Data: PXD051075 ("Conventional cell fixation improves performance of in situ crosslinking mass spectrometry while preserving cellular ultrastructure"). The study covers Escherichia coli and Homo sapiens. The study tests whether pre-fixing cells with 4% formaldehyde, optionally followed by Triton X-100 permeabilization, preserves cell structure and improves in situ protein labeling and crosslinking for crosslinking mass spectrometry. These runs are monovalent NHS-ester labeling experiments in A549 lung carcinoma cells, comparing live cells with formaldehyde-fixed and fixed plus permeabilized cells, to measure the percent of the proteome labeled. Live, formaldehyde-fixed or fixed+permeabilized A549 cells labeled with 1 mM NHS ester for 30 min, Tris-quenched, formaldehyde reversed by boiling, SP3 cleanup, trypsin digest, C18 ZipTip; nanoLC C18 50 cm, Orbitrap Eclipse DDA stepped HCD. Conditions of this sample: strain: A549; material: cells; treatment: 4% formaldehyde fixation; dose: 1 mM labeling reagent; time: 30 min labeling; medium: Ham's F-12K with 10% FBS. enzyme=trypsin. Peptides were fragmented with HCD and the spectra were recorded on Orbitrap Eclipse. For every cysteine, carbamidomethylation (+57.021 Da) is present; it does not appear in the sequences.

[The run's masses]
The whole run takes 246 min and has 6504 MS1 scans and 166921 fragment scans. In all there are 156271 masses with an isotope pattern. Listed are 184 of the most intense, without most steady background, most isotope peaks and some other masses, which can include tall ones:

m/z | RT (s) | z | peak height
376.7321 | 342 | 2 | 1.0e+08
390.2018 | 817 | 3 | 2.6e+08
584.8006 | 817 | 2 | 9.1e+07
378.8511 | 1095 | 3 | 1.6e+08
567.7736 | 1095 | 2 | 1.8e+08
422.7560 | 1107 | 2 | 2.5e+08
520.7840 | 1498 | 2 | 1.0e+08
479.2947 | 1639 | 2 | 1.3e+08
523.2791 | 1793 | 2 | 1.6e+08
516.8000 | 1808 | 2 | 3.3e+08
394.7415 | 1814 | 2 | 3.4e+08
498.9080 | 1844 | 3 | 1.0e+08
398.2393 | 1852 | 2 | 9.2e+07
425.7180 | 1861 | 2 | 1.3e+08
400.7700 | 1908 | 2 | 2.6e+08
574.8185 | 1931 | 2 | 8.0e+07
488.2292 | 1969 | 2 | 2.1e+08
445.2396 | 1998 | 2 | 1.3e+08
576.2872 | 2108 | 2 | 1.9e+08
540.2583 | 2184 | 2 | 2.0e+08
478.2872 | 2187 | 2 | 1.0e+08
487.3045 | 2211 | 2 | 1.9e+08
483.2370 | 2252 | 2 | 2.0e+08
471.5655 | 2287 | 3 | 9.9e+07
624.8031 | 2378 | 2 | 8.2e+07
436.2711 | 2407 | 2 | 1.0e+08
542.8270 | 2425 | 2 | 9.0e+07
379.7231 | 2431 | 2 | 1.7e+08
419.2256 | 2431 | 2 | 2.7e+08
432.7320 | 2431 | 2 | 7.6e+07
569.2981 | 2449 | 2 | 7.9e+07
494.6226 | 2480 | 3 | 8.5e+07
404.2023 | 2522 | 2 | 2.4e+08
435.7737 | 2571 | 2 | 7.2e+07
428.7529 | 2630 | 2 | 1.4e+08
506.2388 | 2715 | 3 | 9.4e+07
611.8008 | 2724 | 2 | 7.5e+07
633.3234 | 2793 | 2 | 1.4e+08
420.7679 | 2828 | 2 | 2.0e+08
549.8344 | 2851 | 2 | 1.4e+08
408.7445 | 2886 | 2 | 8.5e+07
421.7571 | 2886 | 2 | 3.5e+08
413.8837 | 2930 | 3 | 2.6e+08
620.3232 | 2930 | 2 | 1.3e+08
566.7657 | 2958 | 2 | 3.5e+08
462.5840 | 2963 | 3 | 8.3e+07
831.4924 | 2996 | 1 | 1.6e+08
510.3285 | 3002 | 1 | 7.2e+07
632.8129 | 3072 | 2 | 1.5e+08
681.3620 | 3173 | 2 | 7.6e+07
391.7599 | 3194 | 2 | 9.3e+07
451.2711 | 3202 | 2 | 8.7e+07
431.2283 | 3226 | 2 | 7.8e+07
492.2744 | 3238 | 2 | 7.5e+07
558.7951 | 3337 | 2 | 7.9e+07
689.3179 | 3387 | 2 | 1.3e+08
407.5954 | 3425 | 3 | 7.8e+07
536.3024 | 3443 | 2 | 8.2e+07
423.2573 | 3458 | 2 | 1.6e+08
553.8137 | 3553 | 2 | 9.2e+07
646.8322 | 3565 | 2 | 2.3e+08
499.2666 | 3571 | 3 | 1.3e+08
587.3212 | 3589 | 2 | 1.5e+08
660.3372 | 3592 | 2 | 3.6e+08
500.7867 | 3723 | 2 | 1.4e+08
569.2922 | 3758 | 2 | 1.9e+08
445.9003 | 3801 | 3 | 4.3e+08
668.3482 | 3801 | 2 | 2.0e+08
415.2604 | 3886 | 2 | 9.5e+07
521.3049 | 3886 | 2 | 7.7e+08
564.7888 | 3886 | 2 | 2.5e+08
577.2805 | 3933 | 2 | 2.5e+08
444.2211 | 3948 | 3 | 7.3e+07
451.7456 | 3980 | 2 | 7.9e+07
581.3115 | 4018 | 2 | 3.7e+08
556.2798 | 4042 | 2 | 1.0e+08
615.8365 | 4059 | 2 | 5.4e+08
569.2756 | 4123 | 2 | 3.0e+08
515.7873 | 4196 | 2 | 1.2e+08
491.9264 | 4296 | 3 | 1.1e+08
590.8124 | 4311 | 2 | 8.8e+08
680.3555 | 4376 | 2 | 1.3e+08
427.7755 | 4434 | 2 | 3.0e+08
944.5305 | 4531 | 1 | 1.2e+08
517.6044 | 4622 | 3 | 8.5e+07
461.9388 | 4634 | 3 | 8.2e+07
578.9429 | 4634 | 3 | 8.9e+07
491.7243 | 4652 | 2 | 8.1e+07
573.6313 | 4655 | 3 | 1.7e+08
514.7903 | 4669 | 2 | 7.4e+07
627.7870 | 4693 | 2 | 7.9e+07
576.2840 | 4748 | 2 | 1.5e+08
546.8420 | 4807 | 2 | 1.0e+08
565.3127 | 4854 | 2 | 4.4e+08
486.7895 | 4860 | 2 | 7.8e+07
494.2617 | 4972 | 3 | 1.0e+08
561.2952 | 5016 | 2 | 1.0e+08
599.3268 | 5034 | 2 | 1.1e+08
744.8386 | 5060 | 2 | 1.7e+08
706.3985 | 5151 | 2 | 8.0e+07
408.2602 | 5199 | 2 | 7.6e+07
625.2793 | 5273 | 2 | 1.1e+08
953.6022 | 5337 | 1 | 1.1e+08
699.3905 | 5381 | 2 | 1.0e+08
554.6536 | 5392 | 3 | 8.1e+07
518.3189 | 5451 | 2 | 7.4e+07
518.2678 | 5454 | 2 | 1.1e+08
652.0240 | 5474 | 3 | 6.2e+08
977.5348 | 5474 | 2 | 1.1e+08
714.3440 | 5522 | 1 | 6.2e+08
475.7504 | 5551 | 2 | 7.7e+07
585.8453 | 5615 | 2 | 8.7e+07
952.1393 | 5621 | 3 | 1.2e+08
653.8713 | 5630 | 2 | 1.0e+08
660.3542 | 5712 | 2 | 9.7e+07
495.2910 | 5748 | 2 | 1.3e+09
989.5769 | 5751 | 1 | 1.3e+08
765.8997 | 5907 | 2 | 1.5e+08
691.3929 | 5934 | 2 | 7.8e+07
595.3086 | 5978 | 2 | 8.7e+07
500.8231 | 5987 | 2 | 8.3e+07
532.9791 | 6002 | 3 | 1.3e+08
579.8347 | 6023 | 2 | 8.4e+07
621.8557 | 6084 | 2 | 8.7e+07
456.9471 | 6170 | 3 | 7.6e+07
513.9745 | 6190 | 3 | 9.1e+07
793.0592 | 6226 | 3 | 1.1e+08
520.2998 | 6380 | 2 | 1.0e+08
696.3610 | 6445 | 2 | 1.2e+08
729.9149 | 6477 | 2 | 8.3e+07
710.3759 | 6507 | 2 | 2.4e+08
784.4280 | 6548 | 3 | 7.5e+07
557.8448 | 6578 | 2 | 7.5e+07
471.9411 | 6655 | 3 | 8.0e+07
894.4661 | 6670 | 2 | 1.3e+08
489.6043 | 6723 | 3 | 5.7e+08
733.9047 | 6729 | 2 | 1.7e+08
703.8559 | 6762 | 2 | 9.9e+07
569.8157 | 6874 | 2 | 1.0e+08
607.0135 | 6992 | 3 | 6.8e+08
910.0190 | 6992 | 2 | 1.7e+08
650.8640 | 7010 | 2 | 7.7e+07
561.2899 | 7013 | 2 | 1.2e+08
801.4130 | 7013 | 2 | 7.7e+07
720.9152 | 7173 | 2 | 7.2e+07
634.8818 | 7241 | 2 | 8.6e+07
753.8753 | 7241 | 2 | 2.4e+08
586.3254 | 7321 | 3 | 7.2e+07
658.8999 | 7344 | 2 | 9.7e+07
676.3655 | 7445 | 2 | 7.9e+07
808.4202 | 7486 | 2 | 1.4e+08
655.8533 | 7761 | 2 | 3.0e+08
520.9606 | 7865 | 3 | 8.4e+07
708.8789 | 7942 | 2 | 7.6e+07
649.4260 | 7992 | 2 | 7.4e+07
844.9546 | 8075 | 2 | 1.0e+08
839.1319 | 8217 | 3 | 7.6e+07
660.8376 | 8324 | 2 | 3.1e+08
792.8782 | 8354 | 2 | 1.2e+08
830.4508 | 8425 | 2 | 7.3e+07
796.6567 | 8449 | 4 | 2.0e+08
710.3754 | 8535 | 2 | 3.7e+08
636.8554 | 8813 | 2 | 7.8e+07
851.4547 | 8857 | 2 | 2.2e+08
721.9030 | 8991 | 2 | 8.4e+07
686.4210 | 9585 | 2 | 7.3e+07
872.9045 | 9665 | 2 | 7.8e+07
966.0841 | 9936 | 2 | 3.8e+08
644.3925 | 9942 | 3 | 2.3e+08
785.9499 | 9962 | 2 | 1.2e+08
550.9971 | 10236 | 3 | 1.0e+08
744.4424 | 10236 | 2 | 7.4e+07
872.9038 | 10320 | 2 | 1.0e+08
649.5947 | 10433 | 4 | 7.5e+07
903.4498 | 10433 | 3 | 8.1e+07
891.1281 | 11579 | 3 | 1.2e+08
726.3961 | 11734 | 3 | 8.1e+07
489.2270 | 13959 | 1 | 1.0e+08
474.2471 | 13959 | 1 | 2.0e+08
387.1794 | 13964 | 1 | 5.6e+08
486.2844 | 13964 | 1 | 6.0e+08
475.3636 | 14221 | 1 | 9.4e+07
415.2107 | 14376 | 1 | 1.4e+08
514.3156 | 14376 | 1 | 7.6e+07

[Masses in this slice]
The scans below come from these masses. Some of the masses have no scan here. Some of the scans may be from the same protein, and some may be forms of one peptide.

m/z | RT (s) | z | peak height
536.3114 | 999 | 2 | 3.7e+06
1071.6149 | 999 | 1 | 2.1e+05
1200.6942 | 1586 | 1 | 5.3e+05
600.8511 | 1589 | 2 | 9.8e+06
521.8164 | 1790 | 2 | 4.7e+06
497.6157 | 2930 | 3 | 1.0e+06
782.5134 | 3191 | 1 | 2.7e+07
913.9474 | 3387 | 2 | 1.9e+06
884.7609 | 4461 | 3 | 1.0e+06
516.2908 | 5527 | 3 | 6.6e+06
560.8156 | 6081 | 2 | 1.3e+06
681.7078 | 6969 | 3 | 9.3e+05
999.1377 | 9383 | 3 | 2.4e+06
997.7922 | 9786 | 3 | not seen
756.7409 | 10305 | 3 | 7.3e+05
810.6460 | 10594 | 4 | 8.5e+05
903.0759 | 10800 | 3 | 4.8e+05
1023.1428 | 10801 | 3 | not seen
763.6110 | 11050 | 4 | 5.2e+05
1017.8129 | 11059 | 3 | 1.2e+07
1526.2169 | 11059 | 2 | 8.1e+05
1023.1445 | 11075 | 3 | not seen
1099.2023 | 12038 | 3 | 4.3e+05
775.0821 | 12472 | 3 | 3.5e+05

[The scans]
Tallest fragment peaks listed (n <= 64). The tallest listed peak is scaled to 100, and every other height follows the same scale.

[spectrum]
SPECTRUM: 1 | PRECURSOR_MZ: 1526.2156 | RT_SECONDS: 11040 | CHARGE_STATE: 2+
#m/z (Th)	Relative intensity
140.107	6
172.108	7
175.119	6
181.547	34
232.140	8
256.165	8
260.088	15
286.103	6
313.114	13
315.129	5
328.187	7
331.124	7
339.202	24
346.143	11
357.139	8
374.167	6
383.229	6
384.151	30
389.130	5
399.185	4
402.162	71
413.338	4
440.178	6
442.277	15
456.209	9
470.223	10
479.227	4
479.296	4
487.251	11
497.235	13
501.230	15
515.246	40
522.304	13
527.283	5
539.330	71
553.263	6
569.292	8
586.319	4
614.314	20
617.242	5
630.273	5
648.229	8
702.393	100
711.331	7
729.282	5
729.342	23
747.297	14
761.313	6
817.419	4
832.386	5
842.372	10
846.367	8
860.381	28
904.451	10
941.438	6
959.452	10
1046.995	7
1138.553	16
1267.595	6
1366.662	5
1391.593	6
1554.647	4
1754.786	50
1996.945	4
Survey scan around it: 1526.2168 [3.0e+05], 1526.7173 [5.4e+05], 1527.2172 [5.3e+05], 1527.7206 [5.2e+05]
Fragment matches:
y1 175.119
y2 232.140
y4 442.277
y5 539.330
y6 702.393
y7 817.419
y8 904.451
y10 1138.553
y11 1267.595
y12 1366.662
y15 1754.786
y18(2+) 1046.995
b3 260.088
b4 331.124
b5 402.162
b6 515.246
b7 614.314
b8 729.342
b9 860.381
b10 959.452
y5-NH3 522.304
b4-H2O 313.114
b5-H2O 384.151
b6-H2O 497.235
b8-H2O 711.331
b9-H2O 842.372
b10-H2O 941.438
a5 374.167
a6 487.251
a7 586.319
a9 832.386
internal AAI 256.165
internal GDAA 315.129
internal IVD 328.187
internal PGK[Propionyl] 339.202
internal VDM 346.143
internal PMC 389.130
internal PMCVE 617.242
Proposed sequence: SGDAAIVDMVPGK[Propionyl]PMCVESFSDYPPLGR (90%)
Protein: Elongation factor 1-alpha 1 (EEF1A1, P68104) (or a close relative)

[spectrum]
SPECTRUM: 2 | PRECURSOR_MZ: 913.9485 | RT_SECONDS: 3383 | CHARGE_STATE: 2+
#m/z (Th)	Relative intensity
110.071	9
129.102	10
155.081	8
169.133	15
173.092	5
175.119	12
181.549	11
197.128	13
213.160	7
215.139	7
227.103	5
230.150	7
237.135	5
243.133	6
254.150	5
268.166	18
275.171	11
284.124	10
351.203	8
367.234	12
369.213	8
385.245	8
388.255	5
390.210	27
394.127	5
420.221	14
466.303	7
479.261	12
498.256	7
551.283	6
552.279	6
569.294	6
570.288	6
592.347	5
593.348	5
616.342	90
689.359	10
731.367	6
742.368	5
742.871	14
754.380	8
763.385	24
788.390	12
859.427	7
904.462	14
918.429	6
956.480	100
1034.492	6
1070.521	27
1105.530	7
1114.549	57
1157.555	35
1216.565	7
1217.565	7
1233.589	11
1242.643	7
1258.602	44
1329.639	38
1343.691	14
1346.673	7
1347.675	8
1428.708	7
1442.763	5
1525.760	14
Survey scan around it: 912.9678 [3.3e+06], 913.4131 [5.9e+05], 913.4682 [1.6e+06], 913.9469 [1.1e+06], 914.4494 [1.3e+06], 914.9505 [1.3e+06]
Fragment matches:
y1 175.119
y4 420.221
y6 616.342
y7 731.367
y8 788.390
y9 859.427
y10 956.480
y11 1070.521
y12 1157.555
y13 1258.602
y14 1329.639
y15 1428.708
y16 1525.760
y16(2+) 763.385
b2 173.092
b5 498.256
b6 569.294
y16-H2O(2+) 754.380
b2-H2O 155.081
b3-H2O 284.124
b6-H2O 551.283
internal PV-CO 169.133
internal PV 197.128
internal EP 227.103
internal PVG 254.150
internal PVA 268.166
internal PVAT 369.213
internal PVATSN 570.288
Proposed sequence: ATEPVATSNPAGDPVGSTR (99%)
Protein: Inverted formin-2 (INF2, Q27J81)

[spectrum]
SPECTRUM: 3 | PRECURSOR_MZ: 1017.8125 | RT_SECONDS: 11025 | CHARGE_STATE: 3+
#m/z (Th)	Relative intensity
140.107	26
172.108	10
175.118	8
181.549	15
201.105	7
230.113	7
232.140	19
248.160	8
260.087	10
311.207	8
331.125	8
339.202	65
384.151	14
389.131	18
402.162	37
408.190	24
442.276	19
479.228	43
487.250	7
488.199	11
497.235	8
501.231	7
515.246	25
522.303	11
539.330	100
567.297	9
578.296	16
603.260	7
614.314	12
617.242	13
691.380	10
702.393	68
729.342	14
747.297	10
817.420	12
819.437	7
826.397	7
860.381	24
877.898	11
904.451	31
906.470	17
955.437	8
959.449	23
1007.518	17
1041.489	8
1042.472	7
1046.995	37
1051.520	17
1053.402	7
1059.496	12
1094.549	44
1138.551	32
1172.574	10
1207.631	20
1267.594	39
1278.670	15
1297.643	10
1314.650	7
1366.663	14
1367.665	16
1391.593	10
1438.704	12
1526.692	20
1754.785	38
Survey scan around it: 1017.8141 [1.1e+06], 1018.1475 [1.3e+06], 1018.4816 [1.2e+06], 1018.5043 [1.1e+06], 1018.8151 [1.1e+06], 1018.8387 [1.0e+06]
The same neutral mass as scan 1, at another charge and at about the same time. Recurring here: that scan's y6, y7, y8, y10, y11, y12, y15 and y18(2+).
Fragment matches:
y1 175.118
y2 232.140
y4 442.276
y5 539.330
y6 702.393
y7 817.420
y8 904.451
y9 1051.520
y10 1138.551
y11 1267.594
y12 1366.663
y13 1526.692
y15 1754.785
y15(2+) 877.898
y18(2+) 1046.995
b3 260.087
b4 331.125
b5 402.162
b6 515.246
b7 614.314
b8 729.342
b9 860.381
b10 959.449
b13 1297.643
y5-NH3 522.303
b5-H2O 384.151
b6-H2O 497.235
a6 487.250
internal PGK[Propionyl] 339.202
internal PMC 389.131
internal PMCV 488.199
internal PGK[Propionyl]PM 567.297
internal PMCVE 617.242
y12+i 1367.665
Proposed sequence: SGDAAIVDMVPGK[Propionyl]PMCVESFSDYPPLGR (90%)
Protein: Elongation factor 1-alpha 1 (EEF1A1, P68104) (or a close relative)

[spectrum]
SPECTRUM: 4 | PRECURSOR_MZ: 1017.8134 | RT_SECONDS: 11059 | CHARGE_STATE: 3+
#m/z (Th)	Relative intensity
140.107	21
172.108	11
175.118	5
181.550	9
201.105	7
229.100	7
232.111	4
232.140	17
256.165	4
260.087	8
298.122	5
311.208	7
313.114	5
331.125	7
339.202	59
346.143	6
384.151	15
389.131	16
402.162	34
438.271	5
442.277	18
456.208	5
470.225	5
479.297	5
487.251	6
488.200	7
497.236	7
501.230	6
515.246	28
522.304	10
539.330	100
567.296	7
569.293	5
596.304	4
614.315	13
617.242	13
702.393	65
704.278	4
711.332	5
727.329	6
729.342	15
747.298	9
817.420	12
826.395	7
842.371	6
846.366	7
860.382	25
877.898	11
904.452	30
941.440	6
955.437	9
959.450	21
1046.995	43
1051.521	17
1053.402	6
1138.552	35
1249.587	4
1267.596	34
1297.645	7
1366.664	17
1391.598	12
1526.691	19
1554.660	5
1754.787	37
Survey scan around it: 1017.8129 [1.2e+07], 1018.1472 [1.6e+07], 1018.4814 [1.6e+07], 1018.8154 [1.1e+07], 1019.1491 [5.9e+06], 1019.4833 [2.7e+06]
Same neutral mass as scan 1, at another charge and at about the same time. Shared peaks include scan 1's y6, y7, y8, y10, y11, y12, y15 and y18(2+).
Fragment matches:
y1 175.118
y2 232.140
y4 442.277
y5 539.330
y6 702.393
y7 817.420
y8 904.452
y9 1051.521
y10 1138.552
y11 1267.596
y12 1366.664
y13 1526.691
y15 1754.787
y15(2+) 877.898
y18(2+) 1046.995
b3 260.087
b4 331.125
b5 402.162
b6 515.246
b7 614.315
b8 729.342
b9 860.382
b10 959.450
b13 1297.645
y5-NH3 522.304
y11-H2O 1249.587
b4-H2O 313.114
b5-H2O 384.151
b6-H2O 497.236
b7-H2O 596.304
b8-H2O 711.332
b9-H2O 842.371
b10-H2O 941.440
a6 487.251
internal PM-CO 201.105
internal PM 229.100
internal AAI 256.165
internal PGK[Propionyl] 339.202
internal VDM 346.143
internal PMC 389.131
internal VPGK[Propionyl] 438.271
internal PMCV 488.200
internal PGK[Propionyl]PM 567.296
internal PMCVE 617.242
internal PMCVES 704.278
internal PGK[Propionyl]PMC 727.329
Proposed sequence: SGDAAIVDMVPGK[Propionyl]PMCVESFSDYPPLGR (90%)
Protein: Elongation factor 1-alpha 1 (EEF1A1, P68104) (or a close relative)

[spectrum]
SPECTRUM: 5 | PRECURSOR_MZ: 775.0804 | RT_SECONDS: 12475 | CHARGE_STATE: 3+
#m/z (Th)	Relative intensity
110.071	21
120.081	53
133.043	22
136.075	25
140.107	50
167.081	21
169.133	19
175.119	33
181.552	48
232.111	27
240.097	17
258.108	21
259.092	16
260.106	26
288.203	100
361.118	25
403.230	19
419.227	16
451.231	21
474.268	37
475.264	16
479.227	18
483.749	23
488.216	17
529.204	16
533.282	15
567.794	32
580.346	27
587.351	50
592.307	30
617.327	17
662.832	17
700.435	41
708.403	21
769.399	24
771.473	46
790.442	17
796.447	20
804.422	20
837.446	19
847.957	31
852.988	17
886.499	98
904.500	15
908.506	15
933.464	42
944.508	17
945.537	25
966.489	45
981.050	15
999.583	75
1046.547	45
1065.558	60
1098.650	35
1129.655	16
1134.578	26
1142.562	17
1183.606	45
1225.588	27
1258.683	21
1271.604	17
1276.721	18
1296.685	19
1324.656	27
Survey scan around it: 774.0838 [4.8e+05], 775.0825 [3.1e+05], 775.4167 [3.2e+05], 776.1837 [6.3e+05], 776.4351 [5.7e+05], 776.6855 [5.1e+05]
Fragment matches:
y1 175.119
y2 288.203
y3 403.230
y4 474.268
y5 587.351
y6 700.435
y7 771.473
y8 886.499
y9 999.583
y10 1098.650
y11 1258.683
b5 580.346
b6 708.403
b7 837.446
b7(2+) 419.227
b8 966.489
b8(2+) 483.749
b9 1065.558
b9(2+) 533.282
b10 1225.588
b11 1324.656
b11(2+) 662.832
p-NH3(3+) 769.399
internal VC-CO 232.111
internal QE-H2O 240.097
internal QE 258.108
internal EE 259.092
internal VC 260.106
internal EVCV 488.216
Imm-C(cam) 133.043
Proposed sequence: [Propionyl]-KGPGK[Propionyl]QEEVCVIDALLADIR (60%)
Protein: Inverted formin-2 (INF2, Q27J81), if the peptide is right

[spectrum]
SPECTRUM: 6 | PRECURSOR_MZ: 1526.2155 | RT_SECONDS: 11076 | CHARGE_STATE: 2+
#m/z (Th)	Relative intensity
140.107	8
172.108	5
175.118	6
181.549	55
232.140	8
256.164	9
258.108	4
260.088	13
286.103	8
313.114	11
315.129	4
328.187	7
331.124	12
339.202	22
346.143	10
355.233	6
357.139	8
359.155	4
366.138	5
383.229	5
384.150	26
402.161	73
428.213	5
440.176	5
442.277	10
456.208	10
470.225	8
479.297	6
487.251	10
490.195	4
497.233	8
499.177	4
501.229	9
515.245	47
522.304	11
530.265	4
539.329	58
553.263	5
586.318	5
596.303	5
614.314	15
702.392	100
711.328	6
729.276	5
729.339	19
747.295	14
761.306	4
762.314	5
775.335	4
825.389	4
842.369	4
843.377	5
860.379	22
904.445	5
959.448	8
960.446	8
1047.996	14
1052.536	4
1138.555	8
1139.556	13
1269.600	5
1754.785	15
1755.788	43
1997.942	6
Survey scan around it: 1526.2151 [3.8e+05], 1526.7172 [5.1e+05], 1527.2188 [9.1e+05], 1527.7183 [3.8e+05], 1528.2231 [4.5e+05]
The same precursor as scan 1. The peaks in common include that scan's y1, y2, y4, y5, y6, y8, y10 and y15.
Fragment matches:
y1 175.118
y2 232.140
y4 442.277
y5 539.329
y6 702.392
y8 904.445
y10 1138.555
y15 1754.785
b3 260.088
b4 331.124
b5 402.161
b6 515.245
b7 614.314
b8 729.339
b9 860.379
b10 959.448
y5-NH3 522.304
b4-H2O 313.114
b5-H2O 384.150
b6-H2O 497.233
b7-H2O 596.303
b8-H2O 711.328
b9-H2O 842.369
a6 487.251
a7 586.318
internal AAI 256.164
internal DAA 258.108
internal GDAA 315.129
internal IVD 328.187
internal PGK[Propionyl] 339.202
internal VDM 346.143
internal AAIV 355.233
b10+i 960.446
Proposed sequence: SGDAAIVDMVPGK[Propionyl]PMCVESFSDYPPLGR (90%)
Protein: Elongation factor 1-alpha 1 (EEF1A1, P68104) (or a close relative)

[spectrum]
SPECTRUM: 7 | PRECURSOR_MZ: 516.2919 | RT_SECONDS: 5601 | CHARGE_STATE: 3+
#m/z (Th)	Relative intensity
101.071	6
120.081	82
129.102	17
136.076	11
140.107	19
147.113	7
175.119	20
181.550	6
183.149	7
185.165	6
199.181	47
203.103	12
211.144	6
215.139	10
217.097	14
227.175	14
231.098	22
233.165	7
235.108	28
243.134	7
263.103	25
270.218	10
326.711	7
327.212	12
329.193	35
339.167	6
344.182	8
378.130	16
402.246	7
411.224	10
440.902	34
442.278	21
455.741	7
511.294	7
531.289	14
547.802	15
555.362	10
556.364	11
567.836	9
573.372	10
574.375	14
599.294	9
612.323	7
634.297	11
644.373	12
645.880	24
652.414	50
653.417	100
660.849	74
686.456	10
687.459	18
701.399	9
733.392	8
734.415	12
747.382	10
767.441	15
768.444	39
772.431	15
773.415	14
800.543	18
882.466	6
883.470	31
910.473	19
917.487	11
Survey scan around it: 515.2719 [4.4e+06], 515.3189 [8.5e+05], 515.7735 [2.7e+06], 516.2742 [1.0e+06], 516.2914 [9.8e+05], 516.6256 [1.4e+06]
Fragment matches:
y1 175.119
y3 402.246
y4 531.289
y5 644.373
y6 773.415
y7 910.473
y7(2+) 455.741
y8(2+) 547.802
y9(2+) 612.323
y10(2+) 660.849
y10(3+) 440.902
b2 227.175
a2 199.181
internal PEK[Propionyl] 411.224
Proposed sequence: LLPEK[Propionyl]HEIENLR (90%)
Protein: Inverted formin-2 (INF2, Q27J81)

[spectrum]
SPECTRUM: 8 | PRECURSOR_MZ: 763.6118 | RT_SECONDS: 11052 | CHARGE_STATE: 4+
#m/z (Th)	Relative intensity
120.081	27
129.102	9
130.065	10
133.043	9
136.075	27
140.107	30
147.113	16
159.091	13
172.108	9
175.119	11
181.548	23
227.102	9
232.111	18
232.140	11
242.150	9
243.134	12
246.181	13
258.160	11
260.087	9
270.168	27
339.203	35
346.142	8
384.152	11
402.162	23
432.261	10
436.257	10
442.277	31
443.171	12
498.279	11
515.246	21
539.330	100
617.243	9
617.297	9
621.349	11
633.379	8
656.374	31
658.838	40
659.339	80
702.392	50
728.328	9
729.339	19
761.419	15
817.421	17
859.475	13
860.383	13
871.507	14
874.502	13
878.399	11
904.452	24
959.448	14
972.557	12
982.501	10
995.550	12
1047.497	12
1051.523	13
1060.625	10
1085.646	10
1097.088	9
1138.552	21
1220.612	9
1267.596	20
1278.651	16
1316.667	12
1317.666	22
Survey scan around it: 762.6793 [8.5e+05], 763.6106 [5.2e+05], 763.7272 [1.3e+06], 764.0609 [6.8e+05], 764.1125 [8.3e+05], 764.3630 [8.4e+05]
Same neutral mass as scan 4, at another charge and at about the same time. The peaks in common include scan 4's y4, y5, y6, y7, y8, y9, y10 and y11.
Fragment matches:
y1 175.119
y2 232.140
y4 442.277
y5 539.330
y5(2+) 270.168
y6 702.392
y7 817.421
y8 904.452
y9 1051.523
y10 1138.552
y11 1267.596
b3 260.087
b5 402.162
b6 515.246
b8 729.339
b9 860.383
b10 959.448
b5-H2O 384.152
internal GK[Propionyl] 242.150
internal PGK[Propionyl] 339.203
internal VDM 346.142
internal PGK[Propionyl]P 436.257
internal PMCVE 617.243
Imm-F 120.081
Imm-C(cam) 133.043
Imm-Y 136.075
Proposed sequence: SGDAAIVDMVPGK[Propionyl]PMCVESFSDYPPLGR (90%)
Protein: Elongation factor 1-alpha 1 (EEF1A1, P68104) (or a close relative)

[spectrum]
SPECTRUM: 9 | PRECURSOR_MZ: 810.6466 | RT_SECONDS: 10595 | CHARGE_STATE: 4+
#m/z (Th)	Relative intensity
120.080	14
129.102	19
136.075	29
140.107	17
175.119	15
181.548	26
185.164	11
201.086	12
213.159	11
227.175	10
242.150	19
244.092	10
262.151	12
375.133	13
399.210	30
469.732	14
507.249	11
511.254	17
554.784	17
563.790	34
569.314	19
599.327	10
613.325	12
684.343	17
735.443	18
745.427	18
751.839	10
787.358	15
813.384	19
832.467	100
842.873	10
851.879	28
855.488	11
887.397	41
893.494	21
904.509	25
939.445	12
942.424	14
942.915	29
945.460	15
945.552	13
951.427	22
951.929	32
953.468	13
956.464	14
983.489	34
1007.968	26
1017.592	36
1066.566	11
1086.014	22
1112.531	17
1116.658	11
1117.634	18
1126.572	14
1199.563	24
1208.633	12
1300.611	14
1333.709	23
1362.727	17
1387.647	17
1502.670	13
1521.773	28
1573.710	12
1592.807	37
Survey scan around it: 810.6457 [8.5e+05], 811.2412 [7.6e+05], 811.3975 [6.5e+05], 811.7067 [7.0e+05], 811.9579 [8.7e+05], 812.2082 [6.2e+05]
Fragment matches:
y1 175.119
y2 262.151
y3 399.210
y5 569.314
y6 684.343
y7 813.384
y9 983.489
y10 1112.531
y11 1199.563
y12 1300.611
y13 1387.647
y14 1502.670
y14(2+) 751.839
y15 1573.710
y15(2+) 787.358
y16(2+) 851.879
y17(2+) 887.397
y18(2+) 951.427
y19(2+) 1007.968
y21(2+) 1086.014
b2 244.092
b9 956.464
b11 1126.572
b11(2+) 563.790
b12(2+) 613.325
y16-H2O(2+) 842.873
y18-H2O(2+) 942.424
y18-NH3(2+) 942.915
b9-NH3 939.445
b9-H2O(2+) 469.732
b11-H2O(2+) 554.784
internal VL-CO 185.164
internal AE 201.086
internal VL 213.159
internal LL 227.175
internal LQ 242.150
y18(2+)+i 951.929
Proposed sequence: QDAKDPTSLLGVLQAEADSTSEGLEDAVHSR (99%)
Protein: Inverted formin-2 (INF2, Q27J81)

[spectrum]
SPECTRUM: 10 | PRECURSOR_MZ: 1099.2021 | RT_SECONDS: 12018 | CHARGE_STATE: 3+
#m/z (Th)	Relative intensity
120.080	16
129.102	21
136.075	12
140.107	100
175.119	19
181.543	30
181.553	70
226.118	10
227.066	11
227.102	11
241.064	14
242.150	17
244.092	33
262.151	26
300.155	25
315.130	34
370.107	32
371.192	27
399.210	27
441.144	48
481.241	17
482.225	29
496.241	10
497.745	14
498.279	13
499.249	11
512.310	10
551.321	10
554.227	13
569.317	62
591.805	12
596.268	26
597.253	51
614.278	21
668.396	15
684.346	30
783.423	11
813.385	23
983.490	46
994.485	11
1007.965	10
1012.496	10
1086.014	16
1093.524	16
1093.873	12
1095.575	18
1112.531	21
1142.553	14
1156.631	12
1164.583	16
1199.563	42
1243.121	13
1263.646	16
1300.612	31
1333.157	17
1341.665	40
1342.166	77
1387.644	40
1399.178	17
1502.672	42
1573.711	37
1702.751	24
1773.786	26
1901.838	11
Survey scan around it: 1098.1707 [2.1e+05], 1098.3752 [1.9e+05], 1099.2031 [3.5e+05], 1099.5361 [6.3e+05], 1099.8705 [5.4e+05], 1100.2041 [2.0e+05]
Compared with scan 9, this peptide measures about 56.03 Da heavier. Shared peaks include that scan's y10, y11, y12, y13, y14, y15, y19(2+) and y21(2+). Moved by the same mass, divided by the ion's charge: scan 9's b9 to 1012.496, b11(2+) to 591.805.
Fragment matches:
y1 175.119
y2 262.151
y3 399.210
y4 498.279
y5 569.317
y6 684.346
y7 813.385
y9 983.490
y10 1112.531
y11 1199.563
y12 1300.612
y13 1387.644
y14 1502.672
y15 1573.711
y16 1702.751
y17 1773.786
y18 1901.838
y19(2+) 1007.965
y21(2+) 1086.014
y22(2+) 1142.553
y26(2+) 1341.665
y27(2+) 1399.178
b2 244.092
b3 315.130
b4 499.249
b5 614.278
b9 1012.496
b11(2+) 591.805
y26-NH3(2+) 1333.157
b2-NH3 227.066
b4-H2O 481.241
b4-NH3 482.225
b5-H2O 596.268
b5-NH3 597.253
b9-H2O 994.485
b9-H2O(2+) 497.745
b11-H2O 1164.583
p-NH3(3+) 1093.524
internal LQ 242.150
internal K[Propionyl]D 300.155
internal DAK[Propionyl] 371.192
internal PTSLL 512.310
y26(2+)+i 1342.166
Proposed sequence: QDAK[Propionyl]DPTSLLGVLQAEADSTSEGLEDAVHSR (90%)
Protein: Inverted formin-2 (INF2, Q27J81)

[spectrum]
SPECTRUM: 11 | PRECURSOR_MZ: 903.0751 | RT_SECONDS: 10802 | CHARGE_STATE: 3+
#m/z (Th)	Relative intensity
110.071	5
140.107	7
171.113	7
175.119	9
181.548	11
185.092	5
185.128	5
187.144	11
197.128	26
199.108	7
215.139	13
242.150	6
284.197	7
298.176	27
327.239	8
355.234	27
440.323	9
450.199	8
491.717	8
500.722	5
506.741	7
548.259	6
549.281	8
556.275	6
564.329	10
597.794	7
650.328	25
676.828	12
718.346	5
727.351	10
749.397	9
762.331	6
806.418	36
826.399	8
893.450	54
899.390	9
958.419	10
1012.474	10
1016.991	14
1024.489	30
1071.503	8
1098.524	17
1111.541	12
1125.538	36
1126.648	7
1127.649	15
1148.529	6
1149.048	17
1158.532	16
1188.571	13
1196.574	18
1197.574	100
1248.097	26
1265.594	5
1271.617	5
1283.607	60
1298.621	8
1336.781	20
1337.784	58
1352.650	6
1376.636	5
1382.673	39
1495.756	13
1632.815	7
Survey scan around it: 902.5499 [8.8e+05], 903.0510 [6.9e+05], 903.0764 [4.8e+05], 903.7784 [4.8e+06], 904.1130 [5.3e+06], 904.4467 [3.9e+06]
Fragment matches:
y8 958.419
y9 1071.503
y10 1158.532
y11 1271.617
y12-NH3 1382.673
a2 215.139
Proposed sequence: ELADYLCEDAQQLSLEDTFSTMK (60%)
Protein: Inverted formin-2 (INF2, Q27J81), if the peptide is right

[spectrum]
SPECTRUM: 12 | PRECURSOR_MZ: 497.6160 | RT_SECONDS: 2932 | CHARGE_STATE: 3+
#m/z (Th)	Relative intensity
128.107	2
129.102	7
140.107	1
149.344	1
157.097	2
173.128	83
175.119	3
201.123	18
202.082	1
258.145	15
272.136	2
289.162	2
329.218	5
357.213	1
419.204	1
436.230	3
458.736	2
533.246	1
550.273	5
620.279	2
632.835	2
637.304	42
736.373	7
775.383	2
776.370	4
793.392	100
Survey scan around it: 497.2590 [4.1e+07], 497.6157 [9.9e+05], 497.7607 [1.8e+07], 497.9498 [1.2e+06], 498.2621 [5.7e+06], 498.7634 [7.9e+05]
Fragment matches:
y1 175.119
y10(2+) 632.835
Proposed sequence: LLPEKHEIENLR (60%)
Protein: Inverted formin-2 (INF2, Q27J81), if the peptide is right

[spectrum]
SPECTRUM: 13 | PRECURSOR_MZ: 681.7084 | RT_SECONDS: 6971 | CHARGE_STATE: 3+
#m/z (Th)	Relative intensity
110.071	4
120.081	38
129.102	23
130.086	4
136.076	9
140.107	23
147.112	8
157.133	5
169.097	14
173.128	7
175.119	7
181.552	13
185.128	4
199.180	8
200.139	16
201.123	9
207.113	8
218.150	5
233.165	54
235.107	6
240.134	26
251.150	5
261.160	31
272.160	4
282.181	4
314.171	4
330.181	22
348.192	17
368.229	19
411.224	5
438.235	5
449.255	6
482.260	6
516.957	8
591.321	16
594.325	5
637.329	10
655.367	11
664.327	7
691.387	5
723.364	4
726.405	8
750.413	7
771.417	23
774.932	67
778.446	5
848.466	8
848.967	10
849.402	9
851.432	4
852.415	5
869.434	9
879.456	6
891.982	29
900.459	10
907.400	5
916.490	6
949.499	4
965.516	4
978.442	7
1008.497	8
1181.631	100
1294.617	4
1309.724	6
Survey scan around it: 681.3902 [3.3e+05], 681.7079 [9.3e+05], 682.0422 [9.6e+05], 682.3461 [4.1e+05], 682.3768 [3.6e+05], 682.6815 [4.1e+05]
Fragment matches:
y1 175.119
y7 771.417
y8 900.459
y10 1181.631
y10(2+) 591.321
y11 1309.724
y11(2+) 655.367
y13(2+) 726.405
y14(2+) 774.932
y15(2+) 848.466
y16(2+) 891.982
y17(2+) 965.516
b2 261.160
b3 348.192
b3-H2O 330.181
a2 233.165
internal PA 169.097
internal AK 200.139
internal FS-CO 207.113
internal FS 235.107
internal PAA 240.134
internal PK[Propionyl] 282.181
internal K[Propionyl]E 314.171
internal PAAK 368.229
internal PK[Propionyl]E 411.224
Imm-F 120.081
y15(2+)+i 848.967
Proposed sequence: LFSFPAAKPK[Propionyl]EPTMVAPR (85%)
Protein: Inverted formin-2 (INF2, Q27J81)

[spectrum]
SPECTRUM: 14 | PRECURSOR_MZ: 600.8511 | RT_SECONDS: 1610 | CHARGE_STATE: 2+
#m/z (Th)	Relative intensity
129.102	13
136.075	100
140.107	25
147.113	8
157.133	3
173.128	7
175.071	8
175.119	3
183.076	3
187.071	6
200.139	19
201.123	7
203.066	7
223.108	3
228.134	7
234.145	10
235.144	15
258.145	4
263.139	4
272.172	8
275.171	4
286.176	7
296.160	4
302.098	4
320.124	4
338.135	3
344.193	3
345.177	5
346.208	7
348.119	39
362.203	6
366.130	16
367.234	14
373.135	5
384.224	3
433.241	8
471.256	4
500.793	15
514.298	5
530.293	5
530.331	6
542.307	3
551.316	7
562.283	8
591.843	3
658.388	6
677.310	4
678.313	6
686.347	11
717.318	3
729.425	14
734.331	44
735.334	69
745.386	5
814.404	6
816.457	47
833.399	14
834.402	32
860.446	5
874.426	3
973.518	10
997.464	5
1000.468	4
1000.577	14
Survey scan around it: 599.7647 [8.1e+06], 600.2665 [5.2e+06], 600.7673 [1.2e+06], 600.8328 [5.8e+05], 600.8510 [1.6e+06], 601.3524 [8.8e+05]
Fragment matches:
y1 147.113
y2 275.171
y3 346.208
y4 530.331
y5 658.388
y6 729.425
y7 816.457
y8 1000.577
y8(2+) 500.793
y9(2+) 551.316
b2 201.123
y1-H2O 129.102
y2-NH3 258.145
y9-H2O(2+) 542.307
b3-H2O 367.234
a2 173.128
p-H2O(2+) 591.843
internal AQK[Propionyl] 384.224
internal K[Propionyl]SAQ 471.256
Proposed sequence: VTK[Propionyl]SAQK[Propionyl]AQK (90%)
Protein: Elongation factor 1-alpha 1 (EEF1A1, P68104) (or a close relative)

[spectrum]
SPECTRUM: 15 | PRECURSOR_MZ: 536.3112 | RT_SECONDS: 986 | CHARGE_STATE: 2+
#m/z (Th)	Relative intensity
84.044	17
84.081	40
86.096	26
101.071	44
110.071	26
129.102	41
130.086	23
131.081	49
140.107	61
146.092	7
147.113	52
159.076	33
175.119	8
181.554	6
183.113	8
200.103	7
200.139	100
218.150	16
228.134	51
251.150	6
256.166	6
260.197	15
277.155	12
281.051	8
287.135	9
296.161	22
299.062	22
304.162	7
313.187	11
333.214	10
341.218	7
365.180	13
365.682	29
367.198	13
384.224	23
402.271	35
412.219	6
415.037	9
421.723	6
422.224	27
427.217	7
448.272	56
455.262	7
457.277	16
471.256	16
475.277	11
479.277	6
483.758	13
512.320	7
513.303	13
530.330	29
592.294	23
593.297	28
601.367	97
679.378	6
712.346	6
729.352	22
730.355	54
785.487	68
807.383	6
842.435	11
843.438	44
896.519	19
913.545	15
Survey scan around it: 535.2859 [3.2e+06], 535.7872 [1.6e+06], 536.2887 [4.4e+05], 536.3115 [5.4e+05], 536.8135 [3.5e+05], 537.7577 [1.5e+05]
Fragment matches:
y1 147.113
y2 218.150
y3 402.271
y4 530.330
y5 601.367
y6 785.487
y7 913.545
y7(2+) 457.277
b2 159.076
b3 287.135
b4 471.256
y1-H2O 129.102
y1-NH3 130.086
y2-H2O 200.139
y4-H2O 512.320
y4-NH3 513.303
y7-NH3 896.519
a2 131.081
internal AQK[Propionyl] 384.224
internal AQK[Propionyl]A 455.262
Imm-Q-NH3 84.044
Imm-K-NH3 84.081
Imm-Q 101.071
Proposed sequence: SAQK[Propionyl]AQK[Propionyl]AK (90%)
Protein: Elongation factor 1-alpha 1 (EEF1A1, P68104) (or a close relative)

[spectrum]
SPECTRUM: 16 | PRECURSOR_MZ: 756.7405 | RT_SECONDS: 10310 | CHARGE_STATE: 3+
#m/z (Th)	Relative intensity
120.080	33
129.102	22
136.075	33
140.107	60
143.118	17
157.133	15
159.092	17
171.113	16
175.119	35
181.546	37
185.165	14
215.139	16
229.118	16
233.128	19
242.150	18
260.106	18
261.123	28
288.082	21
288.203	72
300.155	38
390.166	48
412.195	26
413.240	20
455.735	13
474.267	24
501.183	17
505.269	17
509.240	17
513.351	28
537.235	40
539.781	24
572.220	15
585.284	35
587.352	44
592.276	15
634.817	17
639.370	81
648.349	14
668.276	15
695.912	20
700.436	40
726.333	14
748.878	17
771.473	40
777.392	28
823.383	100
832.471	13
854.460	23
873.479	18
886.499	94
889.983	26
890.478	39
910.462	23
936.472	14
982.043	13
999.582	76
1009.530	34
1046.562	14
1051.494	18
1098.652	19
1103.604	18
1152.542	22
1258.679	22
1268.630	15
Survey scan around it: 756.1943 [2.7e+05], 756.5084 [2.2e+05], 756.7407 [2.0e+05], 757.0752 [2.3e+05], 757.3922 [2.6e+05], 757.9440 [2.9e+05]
Fragment matches:
y1 175.119
y2 288.203
y4 474.267
y5 587.352
y6 700.436
y7 771.473
y8 886.499
y9 999.582
y10 1098.652
y11 1258.679
b2 242.150
b8 910.462
b8(2+) 455.735
b9 1009.530
b9(2+) 505.269
b10(2+) 585.284
b11 1268.630
b11(2+) 634.817
b13(2+) 748.878
b10-NH3 1152.542
a1 157.133
internal IDA 300.155
internal IDAL 413.240
Proposed sequence: K[Propionyl]GPGKQEEVCVIDALLADIR with an M+1 precursor (40%); or [Propionyl]-KGPGKQEEVCVIDALLADIR with an M+1 precursor (25%); or KGPGK[Propionyl]QEEVCVIDALLADIR with an M+1 precursor (10%)
The site of the modification is ambiguous.
Protein: Inverted formin-2 (INF2, Q27J81), if the peptide is right

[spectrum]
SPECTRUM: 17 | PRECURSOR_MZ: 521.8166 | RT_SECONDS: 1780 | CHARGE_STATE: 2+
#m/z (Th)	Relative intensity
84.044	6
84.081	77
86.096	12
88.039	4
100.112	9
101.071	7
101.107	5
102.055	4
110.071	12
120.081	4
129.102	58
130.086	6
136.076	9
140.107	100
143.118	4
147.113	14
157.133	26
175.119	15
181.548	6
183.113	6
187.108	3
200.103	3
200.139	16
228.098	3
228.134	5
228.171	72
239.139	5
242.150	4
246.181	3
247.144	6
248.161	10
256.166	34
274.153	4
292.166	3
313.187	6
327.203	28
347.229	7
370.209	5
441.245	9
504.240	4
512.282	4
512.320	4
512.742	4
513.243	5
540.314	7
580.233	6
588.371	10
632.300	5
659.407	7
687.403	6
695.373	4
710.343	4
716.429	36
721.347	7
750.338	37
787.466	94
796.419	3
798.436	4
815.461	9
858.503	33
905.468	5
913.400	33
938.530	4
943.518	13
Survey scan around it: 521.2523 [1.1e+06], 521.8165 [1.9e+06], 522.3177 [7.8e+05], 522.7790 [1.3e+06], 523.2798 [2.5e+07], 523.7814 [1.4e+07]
Fragment matches:
y1 147.113
y2 248.161
y3 347.229
y5 588.371
y6 659.407
y7 716.429
y8 787.466
y9 858.503
b2 256.166
b3 327.203
b5(2+) 228.134
b6 512.282
y1-H2O 129.102
y1-NH3 130.086
b2-NH3 239.139
a1 157.133
a2 228.171
internal AAG 200.103
internal GK[Propionyl] 242.150
internal AGK[Propionyl] 313.187
internal GAGK[Propionyl] 370.209
Imm-K-NH3 84.081
Imm-K 101.107
Proposed sequence: K[Propionyl]AAGAGK[Propionyl]VTK (85%)
Protein: Elongation factor 1-alpha 1 (EEF1A1, P68104) (or a close relative)

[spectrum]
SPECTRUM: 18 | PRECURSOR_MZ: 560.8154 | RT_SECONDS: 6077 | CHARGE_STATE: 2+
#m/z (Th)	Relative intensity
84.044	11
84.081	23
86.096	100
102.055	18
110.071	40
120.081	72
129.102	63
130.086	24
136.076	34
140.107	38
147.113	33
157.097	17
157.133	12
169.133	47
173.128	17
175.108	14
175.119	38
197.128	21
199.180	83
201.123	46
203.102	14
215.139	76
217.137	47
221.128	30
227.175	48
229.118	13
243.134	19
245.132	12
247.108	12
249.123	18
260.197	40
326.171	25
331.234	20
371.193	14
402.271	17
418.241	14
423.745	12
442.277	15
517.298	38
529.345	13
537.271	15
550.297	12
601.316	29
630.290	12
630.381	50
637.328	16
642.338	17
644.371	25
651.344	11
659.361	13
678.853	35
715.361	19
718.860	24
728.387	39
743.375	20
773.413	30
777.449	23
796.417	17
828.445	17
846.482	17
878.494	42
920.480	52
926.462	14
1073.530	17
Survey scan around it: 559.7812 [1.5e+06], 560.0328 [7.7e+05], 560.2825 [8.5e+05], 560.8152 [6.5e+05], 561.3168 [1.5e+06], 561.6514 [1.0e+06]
Fragment matches:
y1 147.113
y2 331.234
y3 402.271
y4 517.298
y5 630.381
y6 777.449
y7 878.494
b2 243.134
y1-H2O 129.102
y1-NH3 130.086
b3-H2O 326.171
a1 102.055
a2 215.139
internal DAK[Propionyl] 371.193
Imm-E-H2O 84.044
Imm-K-NH3 84.081
Imm-L/I 86.096
Imm-F 120.081
Proposed sequence: EITFLDAK[Propionyl]K (90%)
Protein: Inverted formin-2 (INF2, Q27J81)

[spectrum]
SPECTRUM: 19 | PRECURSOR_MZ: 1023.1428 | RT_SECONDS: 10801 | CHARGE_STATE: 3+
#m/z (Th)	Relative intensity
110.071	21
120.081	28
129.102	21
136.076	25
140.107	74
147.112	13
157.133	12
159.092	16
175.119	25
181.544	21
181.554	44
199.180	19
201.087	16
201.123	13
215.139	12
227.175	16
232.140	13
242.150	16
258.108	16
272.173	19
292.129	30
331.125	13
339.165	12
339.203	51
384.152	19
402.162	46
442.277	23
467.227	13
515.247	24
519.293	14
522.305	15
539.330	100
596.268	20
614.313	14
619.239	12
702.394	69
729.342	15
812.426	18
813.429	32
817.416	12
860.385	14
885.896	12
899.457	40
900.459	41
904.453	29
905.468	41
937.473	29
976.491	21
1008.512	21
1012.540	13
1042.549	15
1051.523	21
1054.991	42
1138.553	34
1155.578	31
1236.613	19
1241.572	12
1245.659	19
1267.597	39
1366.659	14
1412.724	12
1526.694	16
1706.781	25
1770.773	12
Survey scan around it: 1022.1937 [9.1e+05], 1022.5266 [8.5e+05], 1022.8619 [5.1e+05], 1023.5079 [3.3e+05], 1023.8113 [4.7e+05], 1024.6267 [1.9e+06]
Against scan 4, the neutral mass is about 15.99 Da heavier. Shared peaks include scan 4's y6, y7, y8, y9, y10, y11, y12 and y13. Moved by the same mass, divided by the ion's charge: scan 4's y15 to 1770.773, y15(2+) to 885.896, y18(2+) to 1054.991.
Fragment matches:
y1 175.119
y2 232.140
y4 442.277
y5 539.330
y6 702.394
y7 817.416
y8 904.453
y9 1051.523
y10 1138.553
y11 1267.597
y12 1366.659
y13 1526.694
y15 1770.773
y15(2+) 885.896
y18(2+) 1054.991
b4 331.125
b5 402.162
b6 515.247
b7 614.313
b8 729.342
b9 860.385
y5-NH3 522.305
y15-CH4SO 1706.781
b5-H2O 384.152
internal GK[Propionyl] 242.150
internal DAA 258.108
internal PGK[Propionyl] 339.203
Imm-F 120.081
Imm-Y 136.076
Proposed sequence: SGDAAIVDMVPGK[Propionyl]PM[Oxidation]CVESFSDYPPLGR (90%)
Protein: Elongation factor 1-alpha 1 (EEF1A1, P68104) (or a close relative)

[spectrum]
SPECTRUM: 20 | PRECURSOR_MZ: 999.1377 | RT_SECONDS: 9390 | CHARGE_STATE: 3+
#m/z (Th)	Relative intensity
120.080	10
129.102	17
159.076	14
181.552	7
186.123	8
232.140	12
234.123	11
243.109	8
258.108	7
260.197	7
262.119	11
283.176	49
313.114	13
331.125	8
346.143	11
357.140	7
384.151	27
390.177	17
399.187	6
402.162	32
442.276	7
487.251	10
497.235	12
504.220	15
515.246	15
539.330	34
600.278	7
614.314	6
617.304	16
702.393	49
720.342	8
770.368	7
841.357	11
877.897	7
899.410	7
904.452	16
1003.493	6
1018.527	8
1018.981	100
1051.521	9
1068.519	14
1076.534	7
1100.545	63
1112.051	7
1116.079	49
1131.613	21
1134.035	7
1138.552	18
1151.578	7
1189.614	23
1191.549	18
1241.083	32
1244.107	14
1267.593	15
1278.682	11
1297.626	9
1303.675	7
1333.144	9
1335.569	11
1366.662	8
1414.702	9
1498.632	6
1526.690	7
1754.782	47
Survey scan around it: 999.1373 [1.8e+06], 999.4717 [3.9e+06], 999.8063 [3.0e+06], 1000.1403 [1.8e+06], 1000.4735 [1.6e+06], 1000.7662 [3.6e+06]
Against scan 3, this peptide measures about 56.02 Da lighter. The peaks in common include scan 3's y8, y9, y10, y11, y12, y13, y15 and y15(2+). Shifted by that mass, divided by the ion's charge: that scan's y18(2+) to 1018.981.
Fragment matches:
y2 232.140
y4 442.276
y5 539.330
y6 702.393
y8 904.452
y9 1051.521
y10 1138.552
y11 1267.593
y12 1366.662
y13 1526.690
y15 1754.782
y15(2+) 877.897
y18(2+) 1018.981
y19(2+) 1068.519
y20(2+) 1134.035
y21(2+) 1191.549
y22(2+) 1241.083
y23(2+) 1297.626
y24(2+) 1333.144
b4 331.125
b5 402.162
b6 515.246
b7 614.314
b4-H2O 313.114
b5-H2O 384.151
b6-H2O 497.235
a6 487.251
internal GK 186.123
internal DAA 258.108
internal PGK 283.176
internal VDM 346.143
Imm-F 120.080
Proposed sequence: SGDAAIVDMVPGKPMCVESFSDYPPLGR (99%)
Protein: Elongation factor 1-alpha 1 (EEF1A1, P68104) (or a close relative)
Looks chimeric with: NFQNIFPPSATLHLSNIPPSVSEEDLK [z=3] - y2 260.197, b2 262.119, b3 390.177, b4 504.220, b5 617.304, y6 720.342, y9 1003.493, y10 1100.545, y13 1414.702

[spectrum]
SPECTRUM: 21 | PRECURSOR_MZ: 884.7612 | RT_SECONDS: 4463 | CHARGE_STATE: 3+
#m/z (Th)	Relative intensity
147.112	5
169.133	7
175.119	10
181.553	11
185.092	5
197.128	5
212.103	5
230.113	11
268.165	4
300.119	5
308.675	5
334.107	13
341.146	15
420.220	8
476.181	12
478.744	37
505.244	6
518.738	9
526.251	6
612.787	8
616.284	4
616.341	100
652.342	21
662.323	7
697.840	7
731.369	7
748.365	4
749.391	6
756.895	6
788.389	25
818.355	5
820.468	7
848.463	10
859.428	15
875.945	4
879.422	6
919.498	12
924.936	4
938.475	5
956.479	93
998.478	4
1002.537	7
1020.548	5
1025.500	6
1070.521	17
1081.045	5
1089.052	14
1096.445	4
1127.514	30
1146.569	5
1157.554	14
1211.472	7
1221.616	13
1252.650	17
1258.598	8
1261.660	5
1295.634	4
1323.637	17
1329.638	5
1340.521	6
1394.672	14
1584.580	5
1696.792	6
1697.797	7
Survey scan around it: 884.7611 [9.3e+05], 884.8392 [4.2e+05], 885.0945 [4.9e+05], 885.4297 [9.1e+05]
Compared with scan 2, the neutral mass is about 825.38 Da heavier. Recurring here: that scan's y7, y8, y9, y10, y11, y12, y13 and y14. Moved by the same mass: that scan's b2 to 998.478 (b10 here), b5 to 1323.637 (b13 here), b6 to 1394.672 (b14 here).
Fragment matches:
y1 175.119
y4 420.220
y6 616.341
y6(2+) 308.675
y7 731.369
y8 788.389
y9 859.428
y10 956.479
y10(2+) 478.744
y11 1070.521
y12 1157.554
y13 1258.598
y14 1329.638
y22(2+) 1089.052
y23(2+) 1146.569
b3 230.113
b5 476.181
b10 998.478
b11 1127.514
b12(2+) 612.787
b13 1323.637
b13(2+) 662.323
b14 1394.672
b14(2+) 697.840
b15(2+) 748.365
b17 1696.792
y10-H2O 938.475
b3-H2O 212.103
b9-H2O 879.422
a13 1295.634
internal PV-CO 169.133
internal PV 197.128
internal PVA 268.165
internal SMD 334.107
internal PAGD 341.146
internal PPRATE 652.342
b17+i 1697.797
Proposed sequence: AASMDPPRATEPVATSNPAGDPVGSTR (99%)
Protein: Inverted formin-2 (INF2, Q27J81)

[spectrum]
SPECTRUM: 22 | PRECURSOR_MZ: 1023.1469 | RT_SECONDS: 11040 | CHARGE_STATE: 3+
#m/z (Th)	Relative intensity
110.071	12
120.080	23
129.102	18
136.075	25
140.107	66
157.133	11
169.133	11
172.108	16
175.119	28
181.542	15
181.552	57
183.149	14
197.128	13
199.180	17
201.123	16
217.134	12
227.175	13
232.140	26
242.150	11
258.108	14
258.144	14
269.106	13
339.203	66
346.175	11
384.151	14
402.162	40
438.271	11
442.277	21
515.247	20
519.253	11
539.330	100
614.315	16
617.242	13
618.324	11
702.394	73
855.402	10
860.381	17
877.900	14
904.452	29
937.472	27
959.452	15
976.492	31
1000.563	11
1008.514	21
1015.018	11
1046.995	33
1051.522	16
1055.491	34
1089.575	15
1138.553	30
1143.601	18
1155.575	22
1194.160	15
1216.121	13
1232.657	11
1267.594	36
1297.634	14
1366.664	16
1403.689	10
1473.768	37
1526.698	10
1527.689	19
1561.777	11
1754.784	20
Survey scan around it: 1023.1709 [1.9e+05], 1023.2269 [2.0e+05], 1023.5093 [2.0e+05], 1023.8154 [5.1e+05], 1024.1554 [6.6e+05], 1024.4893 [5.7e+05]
Fragment matches:
y1 175.119
y2 232.140
y4 442.277
y5 539.330
y6 702.394
y8 904.452
y9 1051.522
y10 1138.553
y11 1267.594
y12 1366.664
y13 1526.698
y15 1754.784
y15(2+) 877.900
y18(2+) 1046.995
b5 402.162
b6 515.247
b7 614.315
b5-H2O 384.151
internal VP-CO 169.133
internal VP 197.128
internal GK[Propionyl] 242.150
internal DAA 258.108
internal PGK[Propionyl] 339.203
internal VPGK[Propionyl] 438.271
internal PMCVE 617.242
Imm-F 120.080
Imm-Y 136.075
Proposed sequence: SGDAAIVDM[Oxidation]VPGK[Propionyl]PMCVESFSDYPPLGR (45%); or SGDAAIVDMVP[Oxidation]GK[Propionyl]PMCVESFSDYPPLGR (25%); or SGDAAIVDMVPGK[Propionyl]PM[Oxidation]CVESFSDYPPLGR (20%)
The site of the modification is ambiguous.
Protein: Elongation factor 1-alpha 1 (EEF1A1, P68104) (or a close relative)

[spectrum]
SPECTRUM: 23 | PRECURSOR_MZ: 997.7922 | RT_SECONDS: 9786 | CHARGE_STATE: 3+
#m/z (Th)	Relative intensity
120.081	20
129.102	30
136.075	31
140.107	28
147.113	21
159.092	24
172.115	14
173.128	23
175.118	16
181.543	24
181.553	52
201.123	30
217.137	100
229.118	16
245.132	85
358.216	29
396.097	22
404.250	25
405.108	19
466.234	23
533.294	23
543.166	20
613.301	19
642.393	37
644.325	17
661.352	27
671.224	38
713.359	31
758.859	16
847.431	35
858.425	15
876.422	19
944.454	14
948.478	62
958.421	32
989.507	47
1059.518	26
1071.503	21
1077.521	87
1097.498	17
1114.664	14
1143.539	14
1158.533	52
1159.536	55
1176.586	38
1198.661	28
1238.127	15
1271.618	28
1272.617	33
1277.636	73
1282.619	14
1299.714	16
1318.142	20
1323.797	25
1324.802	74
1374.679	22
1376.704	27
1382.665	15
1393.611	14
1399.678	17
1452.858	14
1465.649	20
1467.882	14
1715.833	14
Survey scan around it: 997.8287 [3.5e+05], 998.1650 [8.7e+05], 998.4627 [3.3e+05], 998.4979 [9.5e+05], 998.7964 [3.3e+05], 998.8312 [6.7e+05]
Fragment matches:
y1 147.113
y4 466.234
y5 613.301
y8 958.421
y9 1071.503
y10 1158.533
y11 1271.618
y12 1399.678
b6 713.359
b7 876.422
b8 989.507
b11 1393.611
y1-H2O 129.102
y12-NH3 1382.665
internal CED 405.108
Imm-F 120.081
Imm-Y 136.075
y10+i 1159.536
y11+i 1272.617
Proposed sequence: QRELADYLCEDAQQLSLEDTFSTMK (99%)
Protein: Inverted formin-2 (INF2, Q27J81)
Looks chimeric with: MLLADQGQSWKEEVVTVETWQEGSLK [z=3] - b2 245.132, b3 358.216, y4 404.250, y5 533.294, y6 661.352, y7 847.431, b9 944.454, y8 948.478, y9 1077.521, y10 1176.586, y11 1277.636, y12 1376.704

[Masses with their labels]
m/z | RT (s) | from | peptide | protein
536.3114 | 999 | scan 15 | SAQK[Propionyl]AQK[Propionyl]AK | EEF1A1 (or a close relative)
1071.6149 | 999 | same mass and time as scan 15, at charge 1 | SAQK[Propionyl]AQK[Propionyl]AK | EEF1A1 (or a close relative)
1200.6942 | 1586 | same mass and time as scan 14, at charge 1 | VTK[Propionyl]SAQK[Propionyl]AQK | EEF1A1 (or a close relative)
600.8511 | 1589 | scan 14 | VTK[Propionyl]SAQK[Propionyl]AQK | EEF1A1 (or a close relative)
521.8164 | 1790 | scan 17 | K[Propionyl]AAGAGK[Propionyl]VTK | EEF1A1 (or a close relative)
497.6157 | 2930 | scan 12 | LLPEKHEIENLR (uncertain) | INF2, if the peptide is right
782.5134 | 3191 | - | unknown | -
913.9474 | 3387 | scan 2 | ATEPVATSNPAGDPVGSTR | INF2
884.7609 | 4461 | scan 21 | AASMDPPRATEPVATSNPAGDPVGSTR | INF2
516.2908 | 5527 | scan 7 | LLPEK[Propionyl]HEIENLR | INF2
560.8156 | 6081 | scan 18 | EITFLDAK[Propionyl]K | INF2
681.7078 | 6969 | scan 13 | LFSFPAAKPK[Propionyl]EPTMVAPR | INF2
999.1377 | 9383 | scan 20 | SGDAAIVDMVPGKPMCVESFSDYPPLGR | EEF1A1 (or a close relative)
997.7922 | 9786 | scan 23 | QRELADYLCEDAQQLSLEDTFSTMK | INF2
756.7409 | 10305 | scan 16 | K[Propionyl]GPGKQEEVCVIDALLADIR with an M+1 precursor (only a guess) | INF2, if the peptide is right
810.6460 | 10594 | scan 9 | QDAKDPTSLLGVLQAEADSTSEGLEDAVHSR | INF2
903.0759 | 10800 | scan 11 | ELADYLCEDAQQLSLEDTFSTMK (uncertain) | INF2, if the peptide is right
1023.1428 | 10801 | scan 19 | SGDAAIVDMVPGK[Propionyl]PM[Oxidation]CVESFSDYPPLGR | EEF1A1 (or a close relative)
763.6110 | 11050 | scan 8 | SGDAAIVDMVPGK[Propionyl]PMCVESFSDYPPLGR | EEF1A1 (or a close relative)
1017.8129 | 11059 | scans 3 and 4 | SGDAAIVDMVPGK[Propionyl]PMCVESFSDYPPLGR | EEF1A1 (or a close relative)
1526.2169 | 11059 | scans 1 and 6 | SGDAAIVDMVPGK[Propionyl]PMCVESFSDYPPLGR | EEF1A1 (or a close relative)
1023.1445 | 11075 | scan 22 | SGDAAIVDM[Oxidation]VPGK[Propionyl]PMCVESFSDYPPLGR (site uncertain) | EEF1A1 (or a close relative)
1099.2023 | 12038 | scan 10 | QDAK[Propionyl]DPTSLLGVLQAEADSTSEGLEDAVHSR | INF2
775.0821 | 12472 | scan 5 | [Propionyl]-KGPGK[Propionyl]QEEVCVIDALLADIR (uncertain) | INF2, if the peptide is right

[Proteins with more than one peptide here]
- Scans 1, 3, 4, 6, 8, 14, 15, 17, 19, 20 and 22: 4 peptides of Elongation factor 1-alpha 1 (EEF1A1, P68104). These scans cover residues 396-423 and 444-462 of its 462 residues. Each could also come from a close relative.
- Scans 2, 7, 9, 10, 13, 18, 21 and 23: 7 peptides of Inverted formin-2 (INF2, Q27J81). These scans cover residues 605-622, 629-637, 678-689, 890-914, 1002-1028 and 1129-1159 of its 1249 residues. Scans 5, 11, 12 and 16 may belong here too.